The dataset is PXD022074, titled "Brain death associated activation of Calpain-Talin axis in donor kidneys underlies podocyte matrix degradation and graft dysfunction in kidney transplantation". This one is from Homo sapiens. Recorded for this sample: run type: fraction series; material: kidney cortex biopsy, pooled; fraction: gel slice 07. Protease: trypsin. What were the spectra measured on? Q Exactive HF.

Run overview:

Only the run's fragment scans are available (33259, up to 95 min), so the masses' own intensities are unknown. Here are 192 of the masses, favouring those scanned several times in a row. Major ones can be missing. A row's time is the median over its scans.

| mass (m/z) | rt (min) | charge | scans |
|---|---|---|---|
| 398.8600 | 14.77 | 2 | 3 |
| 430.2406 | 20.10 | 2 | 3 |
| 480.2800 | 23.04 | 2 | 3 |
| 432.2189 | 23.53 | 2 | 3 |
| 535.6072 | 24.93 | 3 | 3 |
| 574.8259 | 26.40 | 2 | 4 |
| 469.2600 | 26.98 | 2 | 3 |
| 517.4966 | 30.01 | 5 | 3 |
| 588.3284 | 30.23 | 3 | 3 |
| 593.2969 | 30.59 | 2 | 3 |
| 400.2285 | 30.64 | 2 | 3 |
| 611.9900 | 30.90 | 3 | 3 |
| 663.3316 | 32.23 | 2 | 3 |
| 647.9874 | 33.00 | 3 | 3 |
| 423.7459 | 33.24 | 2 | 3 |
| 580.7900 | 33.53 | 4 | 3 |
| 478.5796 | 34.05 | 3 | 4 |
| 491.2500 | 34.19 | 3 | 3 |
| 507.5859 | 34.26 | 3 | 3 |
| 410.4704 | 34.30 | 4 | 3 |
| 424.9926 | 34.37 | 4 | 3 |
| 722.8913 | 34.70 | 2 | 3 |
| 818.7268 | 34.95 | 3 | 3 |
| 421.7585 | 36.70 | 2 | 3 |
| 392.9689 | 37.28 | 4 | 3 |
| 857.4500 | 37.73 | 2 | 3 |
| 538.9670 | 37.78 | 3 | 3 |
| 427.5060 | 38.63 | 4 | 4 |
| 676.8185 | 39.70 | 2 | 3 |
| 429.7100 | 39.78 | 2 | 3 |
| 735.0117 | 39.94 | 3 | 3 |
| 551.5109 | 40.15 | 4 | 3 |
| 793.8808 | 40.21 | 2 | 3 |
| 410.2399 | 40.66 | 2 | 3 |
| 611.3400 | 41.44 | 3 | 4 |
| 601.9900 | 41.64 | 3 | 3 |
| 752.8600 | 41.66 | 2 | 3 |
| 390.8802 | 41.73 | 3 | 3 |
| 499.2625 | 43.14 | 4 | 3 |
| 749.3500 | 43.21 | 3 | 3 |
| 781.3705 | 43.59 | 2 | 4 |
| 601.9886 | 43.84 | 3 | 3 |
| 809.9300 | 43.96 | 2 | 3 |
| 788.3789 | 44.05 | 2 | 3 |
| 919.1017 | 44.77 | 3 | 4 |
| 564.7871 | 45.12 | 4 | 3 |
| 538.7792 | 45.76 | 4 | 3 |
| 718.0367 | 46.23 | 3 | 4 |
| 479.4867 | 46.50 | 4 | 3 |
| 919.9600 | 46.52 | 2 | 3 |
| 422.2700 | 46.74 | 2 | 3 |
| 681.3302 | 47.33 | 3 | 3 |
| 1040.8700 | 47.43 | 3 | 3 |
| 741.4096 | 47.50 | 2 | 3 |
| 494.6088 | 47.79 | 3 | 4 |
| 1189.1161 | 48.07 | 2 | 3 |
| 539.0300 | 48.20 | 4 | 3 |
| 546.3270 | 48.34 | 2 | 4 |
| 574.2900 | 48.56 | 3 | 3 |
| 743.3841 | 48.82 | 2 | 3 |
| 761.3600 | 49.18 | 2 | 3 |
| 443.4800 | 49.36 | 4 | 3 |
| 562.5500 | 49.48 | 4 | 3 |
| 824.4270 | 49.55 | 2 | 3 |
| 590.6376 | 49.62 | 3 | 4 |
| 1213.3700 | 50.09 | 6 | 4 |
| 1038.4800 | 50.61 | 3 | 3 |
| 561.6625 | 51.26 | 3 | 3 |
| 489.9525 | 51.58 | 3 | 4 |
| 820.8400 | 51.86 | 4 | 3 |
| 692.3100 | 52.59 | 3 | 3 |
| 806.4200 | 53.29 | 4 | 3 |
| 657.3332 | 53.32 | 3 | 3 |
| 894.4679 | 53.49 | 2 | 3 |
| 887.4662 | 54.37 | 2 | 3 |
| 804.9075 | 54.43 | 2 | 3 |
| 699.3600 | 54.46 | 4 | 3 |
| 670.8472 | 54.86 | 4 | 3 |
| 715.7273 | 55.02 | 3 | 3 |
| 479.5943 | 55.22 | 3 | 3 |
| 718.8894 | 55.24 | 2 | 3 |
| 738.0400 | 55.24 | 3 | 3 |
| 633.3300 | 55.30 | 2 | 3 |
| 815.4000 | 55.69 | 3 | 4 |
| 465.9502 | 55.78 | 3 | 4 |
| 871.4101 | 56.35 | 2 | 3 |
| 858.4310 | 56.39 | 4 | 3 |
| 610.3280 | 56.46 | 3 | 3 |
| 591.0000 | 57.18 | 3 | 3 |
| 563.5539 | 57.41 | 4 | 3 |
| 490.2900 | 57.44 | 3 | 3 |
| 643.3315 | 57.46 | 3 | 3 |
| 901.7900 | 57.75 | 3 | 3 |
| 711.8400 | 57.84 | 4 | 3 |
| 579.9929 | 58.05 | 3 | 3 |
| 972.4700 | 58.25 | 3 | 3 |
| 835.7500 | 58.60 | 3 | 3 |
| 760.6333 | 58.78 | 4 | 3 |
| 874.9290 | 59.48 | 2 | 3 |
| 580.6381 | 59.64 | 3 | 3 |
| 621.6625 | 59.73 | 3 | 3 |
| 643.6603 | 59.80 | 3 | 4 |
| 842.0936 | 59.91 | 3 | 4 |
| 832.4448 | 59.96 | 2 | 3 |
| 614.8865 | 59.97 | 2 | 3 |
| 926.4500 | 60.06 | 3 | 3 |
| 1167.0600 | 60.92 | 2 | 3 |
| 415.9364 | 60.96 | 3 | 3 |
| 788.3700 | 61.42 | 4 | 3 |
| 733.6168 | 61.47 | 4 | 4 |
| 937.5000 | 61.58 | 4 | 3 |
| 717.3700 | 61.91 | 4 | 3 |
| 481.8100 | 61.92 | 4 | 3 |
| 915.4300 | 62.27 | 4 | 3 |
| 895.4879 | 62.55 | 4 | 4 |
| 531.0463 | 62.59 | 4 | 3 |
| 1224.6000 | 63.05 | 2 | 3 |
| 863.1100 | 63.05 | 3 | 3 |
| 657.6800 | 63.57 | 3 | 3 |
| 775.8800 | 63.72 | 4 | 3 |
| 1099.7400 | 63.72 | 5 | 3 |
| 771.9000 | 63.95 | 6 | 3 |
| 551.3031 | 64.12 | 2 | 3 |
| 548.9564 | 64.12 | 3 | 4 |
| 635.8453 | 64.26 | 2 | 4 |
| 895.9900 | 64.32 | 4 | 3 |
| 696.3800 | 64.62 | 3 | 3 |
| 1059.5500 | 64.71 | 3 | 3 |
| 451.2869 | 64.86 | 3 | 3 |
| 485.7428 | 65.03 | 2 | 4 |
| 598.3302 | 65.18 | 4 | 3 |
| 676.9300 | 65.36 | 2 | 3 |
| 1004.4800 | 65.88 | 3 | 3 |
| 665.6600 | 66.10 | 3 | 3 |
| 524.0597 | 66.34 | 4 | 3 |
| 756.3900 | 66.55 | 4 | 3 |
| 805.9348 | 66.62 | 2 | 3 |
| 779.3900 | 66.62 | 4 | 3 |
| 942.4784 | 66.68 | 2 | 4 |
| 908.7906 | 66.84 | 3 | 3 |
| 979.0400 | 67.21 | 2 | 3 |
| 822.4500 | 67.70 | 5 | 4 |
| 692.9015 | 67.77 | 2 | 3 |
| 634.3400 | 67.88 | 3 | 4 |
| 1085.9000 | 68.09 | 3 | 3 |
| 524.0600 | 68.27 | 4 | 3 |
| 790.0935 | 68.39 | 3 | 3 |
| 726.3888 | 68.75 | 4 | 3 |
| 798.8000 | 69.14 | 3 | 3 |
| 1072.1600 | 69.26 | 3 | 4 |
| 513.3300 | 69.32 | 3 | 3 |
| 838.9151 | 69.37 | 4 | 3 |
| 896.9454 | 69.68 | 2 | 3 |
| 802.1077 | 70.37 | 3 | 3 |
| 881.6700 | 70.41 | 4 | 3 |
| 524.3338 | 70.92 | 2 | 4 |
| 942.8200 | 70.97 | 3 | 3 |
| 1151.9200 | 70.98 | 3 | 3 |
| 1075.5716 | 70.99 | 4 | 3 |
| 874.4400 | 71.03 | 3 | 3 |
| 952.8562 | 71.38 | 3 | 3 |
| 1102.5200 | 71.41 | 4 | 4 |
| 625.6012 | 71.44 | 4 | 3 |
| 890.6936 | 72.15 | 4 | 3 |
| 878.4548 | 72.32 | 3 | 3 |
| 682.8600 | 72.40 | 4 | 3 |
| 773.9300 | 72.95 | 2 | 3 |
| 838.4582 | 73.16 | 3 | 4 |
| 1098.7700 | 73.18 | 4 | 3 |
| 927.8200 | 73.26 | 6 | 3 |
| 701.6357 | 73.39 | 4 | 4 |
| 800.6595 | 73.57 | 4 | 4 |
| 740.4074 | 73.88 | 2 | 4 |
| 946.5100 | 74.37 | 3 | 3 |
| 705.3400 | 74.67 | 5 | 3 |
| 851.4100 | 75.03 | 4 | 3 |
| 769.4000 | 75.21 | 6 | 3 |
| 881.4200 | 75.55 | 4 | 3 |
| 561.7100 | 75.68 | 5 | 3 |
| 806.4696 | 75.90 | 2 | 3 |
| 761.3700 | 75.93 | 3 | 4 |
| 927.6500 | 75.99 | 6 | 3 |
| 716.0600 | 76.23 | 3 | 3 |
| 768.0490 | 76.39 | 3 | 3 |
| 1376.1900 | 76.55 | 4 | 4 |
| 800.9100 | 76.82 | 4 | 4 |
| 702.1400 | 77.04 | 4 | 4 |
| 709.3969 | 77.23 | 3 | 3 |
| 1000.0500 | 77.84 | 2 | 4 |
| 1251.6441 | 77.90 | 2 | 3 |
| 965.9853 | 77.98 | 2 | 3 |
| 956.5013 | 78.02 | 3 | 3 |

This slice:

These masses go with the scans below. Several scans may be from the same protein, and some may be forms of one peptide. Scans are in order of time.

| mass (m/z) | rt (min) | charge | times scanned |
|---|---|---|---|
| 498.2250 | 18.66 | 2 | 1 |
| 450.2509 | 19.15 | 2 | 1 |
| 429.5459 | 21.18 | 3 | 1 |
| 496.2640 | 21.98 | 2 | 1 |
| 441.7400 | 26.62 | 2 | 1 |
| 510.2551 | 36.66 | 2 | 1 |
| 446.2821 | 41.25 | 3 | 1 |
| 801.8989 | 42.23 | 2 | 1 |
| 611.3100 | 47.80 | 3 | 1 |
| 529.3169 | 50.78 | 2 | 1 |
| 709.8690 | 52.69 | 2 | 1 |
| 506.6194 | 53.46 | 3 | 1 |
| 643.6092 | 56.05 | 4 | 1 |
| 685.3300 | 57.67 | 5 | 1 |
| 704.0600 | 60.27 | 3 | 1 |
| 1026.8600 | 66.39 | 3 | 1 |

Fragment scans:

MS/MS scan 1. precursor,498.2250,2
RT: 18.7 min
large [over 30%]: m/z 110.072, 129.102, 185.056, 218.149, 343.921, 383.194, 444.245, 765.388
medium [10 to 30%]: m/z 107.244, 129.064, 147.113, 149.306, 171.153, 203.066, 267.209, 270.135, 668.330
Peak annotations: 147.113 y1; 218.149 y2; 444.245 y4; 668.330 y6; 765.388 y7; 383.194 y7²⁺; 129.102 y1-H2O; 203.066 a2; 110.072 imm(H)
Leading candidate: DDPSHPEAK
Certainty: firm, 99%
Source protein: Prominin-2 (PROM2, Q8N271)

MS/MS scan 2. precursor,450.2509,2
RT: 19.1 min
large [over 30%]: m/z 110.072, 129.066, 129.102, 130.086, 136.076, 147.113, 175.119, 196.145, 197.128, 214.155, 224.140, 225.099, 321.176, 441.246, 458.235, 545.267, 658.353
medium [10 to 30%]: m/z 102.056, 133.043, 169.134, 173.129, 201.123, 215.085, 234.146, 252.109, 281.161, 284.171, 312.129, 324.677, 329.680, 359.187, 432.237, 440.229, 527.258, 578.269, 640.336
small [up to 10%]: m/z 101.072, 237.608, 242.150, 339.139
Peak annotations: 147.113 y1; 234.146 y2; 321.176 y3; 458.235 y4; 545.267 y5; 658.353 y6; 329.680 y6²⁺; 242.150 b2; 129.102 y1-H2O; 130.086 y1-NH3; 440.229 y4-H2O; 527.258 y5-H2O; 640.336 y6-H2O; 224.140 b2-H2O; 281.161 b5-H2O²⁺; 324.677 b6-H2O²⁺; 101.072 a1; 214.155 a2; 441.246 prec-H2O²⁺; 173.129 internal IS-CO; 201.123 internal IS; 225.099 internal SH; 312.129 internal SHS; 110.072 imm(H)
Leading candidate: QIISHSSK
Certainty: firm, 99%
Source protein: Rab3 GTPase-activating protein catalytic subunit (RAB3GAP1, Q15042)

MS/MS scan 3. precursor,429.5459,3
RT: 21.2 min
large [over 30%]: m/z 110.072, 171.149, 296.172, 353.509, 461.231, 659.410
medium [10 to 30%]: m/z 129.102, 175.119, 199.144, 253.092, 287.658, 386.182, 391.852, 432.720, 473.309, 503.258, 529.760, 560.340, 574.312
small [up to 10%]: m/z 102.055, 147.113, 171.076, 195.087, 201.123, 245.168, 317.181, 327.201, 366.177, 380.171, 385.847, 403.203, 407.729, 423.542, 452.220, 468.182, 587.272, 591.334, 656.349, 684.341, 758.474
Peak annotations: 175.119 y1; 591.334 y4; 296.172 y4²⁺; 432.720 y7²⁺; 461.231 y8²⁺; 529.760 y9²⁺; 353.509 y9³⁺; 587.272 y10²⁺; 391.852 y10³⁺; 366.177 b3; 574.312 y4-NH3; 287.658 y4-NH3²⁺; 452.220 y8-H2O²⁺; 201.123 a2; 423.542 prec-H2O³⁺; 195.087 internal HG; 253.092 internal DH; 102.055 imm(E); 110.072 imm(H)
Leading candidate: LDHGSGEPYRR
Certainty: firm, 99%
Source protein: TSC22 domain family protein 2 (TSC22D2, O75157)

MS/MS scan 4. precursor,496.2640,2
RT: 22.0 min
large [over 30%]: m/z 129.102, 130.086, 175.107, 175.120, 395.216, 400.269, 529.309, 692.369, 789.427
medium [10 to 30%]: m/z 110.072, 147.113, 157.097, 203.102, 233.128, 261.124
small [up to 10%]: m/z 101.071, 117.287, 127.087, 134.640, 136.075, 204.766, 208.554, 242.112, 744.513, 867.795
Peak annotations: 175.120 y1; 400.269 y3; 529.309 y4; 692.369 y5; 789.427 y6; 395.216 y6²⁺; 203.102 b2; 175.107 a2; 233.128 internal PY-CO; 261.124 internal PY; 136.075 imm(Y)
Leading candidate: TTPYEPKR
Certainty: firm, 99%
Source protein: Dihydropyrimidine dehydrogenase [NADP(+)] (DPYD, Q12882)

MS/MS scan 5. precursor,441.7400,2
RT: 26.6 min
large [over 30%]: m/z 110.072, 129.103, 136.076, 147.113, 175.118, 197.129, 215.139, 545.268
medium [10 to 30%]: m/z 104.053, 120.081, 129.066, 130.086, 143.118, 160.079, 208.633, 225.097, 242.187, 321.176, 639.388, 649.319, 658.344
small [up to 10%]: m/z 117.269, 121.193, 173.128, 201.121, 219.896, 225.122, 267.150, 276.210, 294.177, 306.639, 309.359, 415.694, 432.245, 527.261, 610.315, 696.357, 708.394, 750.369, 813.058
Compared with scan 2, this peptide measures about 17.02 Da lighter. Shared peaks include scan 2's y1, y3, y5 and y6. Moved by the same mass: that scan's b2 to 225.122.
Peak annotations: 147.113 y1; 321.176 y3; 545.268 y5; 658.344 y6; 225.122 b2; 649.319 b6; 129.103 y1-H2O; 130.086 y1-NH3; 527.261 y5-H2O; 197.129 a2; 110.072 imm(H)
Leading candidate: [Gln->pyro-Glu]-QIISHSSK
Certainty: good, 95%
Source protein: Rab3 GTPase-activating protein catalytic subunit (RAB3GAP1, Q15042)

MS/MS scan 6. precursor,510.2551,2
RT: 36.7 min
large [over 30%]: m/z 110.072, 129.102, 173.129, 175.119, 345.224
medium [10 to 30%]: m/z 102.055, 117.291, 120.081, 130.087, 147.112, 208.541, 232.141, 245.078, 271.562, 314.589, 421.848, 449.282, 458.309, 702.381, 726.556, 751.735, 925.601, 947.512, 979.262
Peak annotations: 175.119 y1; 232.141 y2; 345.224 y3; 458.309 y4; 702.381 y6; 102.055 a1
Leading candidate: ESTDEILGR
Certainty: good, 90%
Source protein: Rab3 GTPase-activating protein catalytic subunit (RAB3GAP1, Q15042)

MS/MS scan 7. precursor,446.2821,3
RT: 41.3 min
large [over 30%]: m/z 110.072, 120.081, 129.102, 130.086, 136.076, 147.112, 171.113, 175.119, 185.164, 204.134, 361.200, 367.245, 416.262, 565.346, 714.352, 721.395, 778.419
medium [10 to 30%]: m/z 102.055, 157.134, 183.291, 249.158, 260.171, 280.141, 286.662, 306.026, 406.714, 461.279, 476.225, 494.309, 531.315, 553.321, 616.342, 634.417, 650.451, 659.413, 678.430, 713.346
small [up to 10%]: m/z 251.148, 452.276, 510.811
Peak annotations: 147.112 y1; 204.134 y2; 531.315 y5; 659.413 y6; 367.245 b3; 565.346 b5; 678.430 b6; 461.279 b8²⁺; 510.811 b9²⁺; 129.102 y1-H2O; 130.086 y1-NH3; 175.119 b3-H2O²⁺; 452.276 b8-H2O²⁺
Leading candidate: RPIPTIKDVIGK
Certainty: firm, 99%
Source protein: Dihydropyrimidine dehydrogenase [NADP(+)] (DPYD, Q12882)

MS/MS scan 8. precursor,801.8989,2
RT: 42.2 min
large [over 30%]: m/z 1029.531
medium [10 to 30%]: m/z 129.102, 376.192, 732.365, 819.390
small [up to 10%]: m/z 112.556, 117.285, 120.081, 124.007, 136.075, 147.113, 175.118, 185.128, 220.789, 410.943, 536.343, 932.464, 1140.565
Peak annotations: 175.118 y1; 376.192 y3; 732.365 y7; 819.390 y8; 932.464 y9; 1029.531 y10; 185.128 b2; 1140.565 y11-NH3
Leading candidate: IATC[Carbamidomethyl]QPLSGALDNSR
Certainty: firm, 99%
Source protein: Prominin-2 (PROM2, Q8N271)

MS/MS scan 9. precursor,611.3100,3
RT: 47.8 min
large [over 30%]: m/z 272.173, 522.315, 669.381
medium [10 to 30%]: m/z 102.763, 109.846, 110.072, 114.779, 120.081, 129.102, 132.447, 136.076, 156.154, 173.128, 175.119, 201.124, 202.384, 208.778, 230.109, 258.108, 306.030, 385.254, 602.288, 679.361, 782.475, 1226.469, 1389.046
Peak annotations: 175.119 y1; 272.173 y2; 385.254 y3; 522.315 y4; 669.381 y5; 782.475 y6; 201.124 b2; 173.128 a2; 110.072 imm(H); 120.081 imm(F)
Leading candidate: LSSTSSEETQLFHIPR
Certainty: good, 90%
Source protein: Prominin-2 (PROM2, Q8N271)

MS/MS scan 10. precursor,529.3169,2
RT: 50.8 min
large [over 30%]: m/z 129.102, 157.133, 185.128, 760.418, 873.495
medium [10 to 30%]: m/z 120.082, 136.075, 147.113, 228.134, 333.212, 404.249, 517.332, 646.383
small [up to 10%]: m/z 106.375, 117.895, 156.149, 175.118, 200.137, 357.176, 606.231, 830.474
Peak annotations: 147.113 y1; 333.212 y3; 404.249 y4; 517.332 y5; 760.418 y7; 873.495 y8; 185.128 b2; 129.102 y1-H2O; 157.133 a2; 200.137 internal LN-CO; 228.134 internal LN; 357.176 internal LNE
Leading candidate: ALLNELASVK
Certainty: firm, 99%
Source protein: Prominin-2 (PROM2, Q8N271)

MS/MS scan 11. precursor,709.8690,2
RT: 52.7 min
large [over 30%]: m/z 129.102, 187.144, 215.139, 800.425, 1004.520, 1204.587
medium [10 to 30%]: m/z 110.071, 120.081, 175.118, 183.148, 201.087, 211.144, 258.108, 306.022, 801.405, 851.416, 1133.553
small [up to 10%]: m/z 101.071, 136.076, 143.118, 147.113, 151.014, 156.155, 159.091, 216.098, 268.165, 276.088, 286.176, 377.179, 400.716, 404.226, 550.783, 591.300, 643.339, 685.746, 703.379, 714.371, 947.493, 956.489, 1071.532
Peak annotations: 175.118 y1; 404.226 y4; 703.379 y7; 800.425 y8; 400.716 y8²⁺; 947.493 y9; 1004.520 y10; 1133.553 y11; 1204.587 y12; 215.139 b2; 286.176 b3; 268.165 b3-H2O; 187.144 a2; 201.087 internal AE; 258.108 internal AEG; 120.081 imm(F)
Leading candidate: TLAEGFPGLEAASR
Certainty: firm, 99%
Source protein: Prominin-2 (PROM2, Q8N271)

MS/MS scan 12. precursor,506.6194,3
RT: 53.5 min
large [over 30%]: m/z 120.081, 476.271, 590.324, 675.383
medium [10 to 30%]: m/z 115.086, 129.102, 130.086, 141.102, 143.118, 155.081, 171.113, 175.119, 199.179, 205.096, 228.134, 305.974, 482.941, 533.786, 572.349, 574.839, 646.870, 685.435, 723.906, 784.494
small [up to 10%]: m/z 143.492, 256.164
Peak annotations: 175.119 y1; 476.271 y8²⁺; 533.786 y9²⁺; 590.324 y10²⁺; 646.870 y11²⁺; 675.383 y12²⁺; 723.906 y13²⁺; 482.941 y13³⁺; 141.102 a2; 143.118 internal GL-CO; 155.081 internal PG; 171.113 internal GL
Leading candidate: APGLLDSLYGTVRR
Certainty: firm, 99%
Source protein: Prominin-2 (PROM2, Q8N271)

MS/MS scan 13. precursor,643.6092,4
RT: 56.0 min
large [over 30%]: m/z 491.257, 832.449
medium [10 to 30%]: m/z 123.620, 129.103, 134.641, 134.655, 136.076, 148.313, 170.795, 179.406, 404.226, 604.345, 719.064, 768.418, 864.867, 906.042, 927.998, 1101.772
Peak annotations: 404.226 y4; 491.257 y5; 604.345 y6; 832.449 y8; 927.998 b16²⁺
Leading candidate: LRQELQSLKVDTQSLDLLSSAAR
Certainty: tentative, 60%
Source protein: Prominin-2 (PROM2, Q8N271), if the peptide is right

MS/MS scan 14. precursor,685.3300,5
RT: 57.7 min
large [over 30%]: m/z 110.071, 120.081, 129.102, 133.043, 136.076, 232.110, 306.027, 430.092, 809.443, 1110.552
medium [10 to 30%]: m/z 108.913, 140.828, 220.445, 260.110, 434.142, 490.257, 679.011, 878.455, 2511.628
Peak annotations: no ion series assigned
Leading candidate: unidentified

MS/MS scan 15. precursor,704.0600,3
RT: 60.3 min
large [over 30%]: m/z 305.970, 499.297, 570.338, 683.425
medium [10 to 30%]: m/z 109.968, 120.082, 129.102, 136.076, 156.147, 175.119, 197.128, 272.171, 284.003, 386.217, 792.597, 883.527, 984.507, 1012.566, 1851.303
Peak annotations: 175.119 y1; 272.171 y2; 386.217 y3; 499.297 y4; 570.338 y5; 683.425 y6; 883.527 y8; 1012.566 y9; 984.507 b10; 197.128 internal PV
Leading candidate: APVLSKDSADIESILALNPR isolated at M+1
Certainty: good, 90%
Source protein: Dihydropyrimidine dehydrogenase [NADP(+)] (DPYD, Q12882)

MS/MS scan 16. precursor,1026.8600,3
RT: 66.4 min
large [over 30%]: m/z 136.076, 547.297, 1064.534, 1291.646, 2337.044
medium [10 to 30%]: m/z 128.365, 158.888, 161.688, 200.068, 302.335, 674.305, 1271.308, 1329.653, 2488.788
Peak annotations: 547.297 y4; 1064.534 y9; 1291.646 y12; 136.076 imm(Y)
Leading candidate: LGYSDITIFEKQEYVGGLSTSEIPQFR isolated at M+1
Certainty: tentative, 55%
Source protein: Dihydropyrimidine dehydrogenase [NADP(+)] (DPYD, Q12882), if the peptide is right

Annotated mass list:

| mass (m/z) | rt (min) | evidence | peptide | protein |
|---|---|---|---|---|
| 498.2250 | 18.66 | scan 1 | DDPSHPEAK | PROM2 |
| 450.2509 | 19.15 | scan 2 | QIISHSSK | RAB3GAP1 |
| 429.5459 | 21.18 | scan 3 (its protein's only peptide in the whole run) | LDHGSGEPYRR | TSC22D2 (rests on one peptide) |
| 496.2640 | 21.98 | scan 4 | TTPYEPKR | DPYD |
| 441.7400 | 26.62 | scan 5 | [Gln->pyro-Glu]-QIISHSSK | RAB3GAP1 |
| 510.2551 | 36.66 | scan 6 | ESTDEILGR | RAB3GAP1 |
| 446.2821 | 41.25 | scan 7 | RPIPTIKDVIGK | DPYD |
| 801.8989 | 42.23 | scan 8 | IATC[Carbamidomethyl]QPLSGALDNSR | PROM2 |
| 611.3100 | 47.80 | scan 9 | LSSTSSEETQLFHIPR | PROM2 |
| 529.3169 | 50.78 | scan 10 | ALLNELASVK | PROM2 |
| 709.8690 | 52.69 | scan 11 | TLAEGFPGLEAASR | PROM2 |
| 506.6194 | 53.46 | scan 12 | APGLLDSLYGTVRR | PROM2 |
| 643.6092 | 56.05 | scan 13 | LRQELQSLKVDTQSLDLLSSAAR (uncertain) | PROM2, if the peptide is right |
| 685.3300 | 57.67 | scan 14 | not assigned | - |
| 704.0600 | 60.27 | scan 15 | APVLSKDSADIESILALNPR isolated at M+1 | DPYD |
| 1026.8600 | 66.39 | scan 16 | LGYSDITIFEKQEYVGGLSTSEIPQFR isolated at M+1 (uncertain) | DPYD, if the peptide is right |

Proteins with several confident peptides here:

- Scans 1, 8, 9, 10, 11 and 12: 6 peptides of Prominin-2 (PROM2, Q8N271). These scans cover residues 56-69, 86-95, 386-399, 458-466, 753-767 and 813-828 of its 834 residues. Scan 13 may belong here too.
- Scans 2, 5 and 6: 2 peptides of Rab3 GTPase-activating protein catalytic subunit (RAB3GAP1, Q15042). These scans cover residues 339-347 and 810-817 of its 981 residues.
- Scans 4, 7 and 15: 3 peptides of Dihydropyrimidine dehydrogenase [NADP(+)] (DPYD, Q12882). These scans cover residues 2-21, 916-927 and 1008-1015 of its 1025 residues. Scan 16 may belong here too.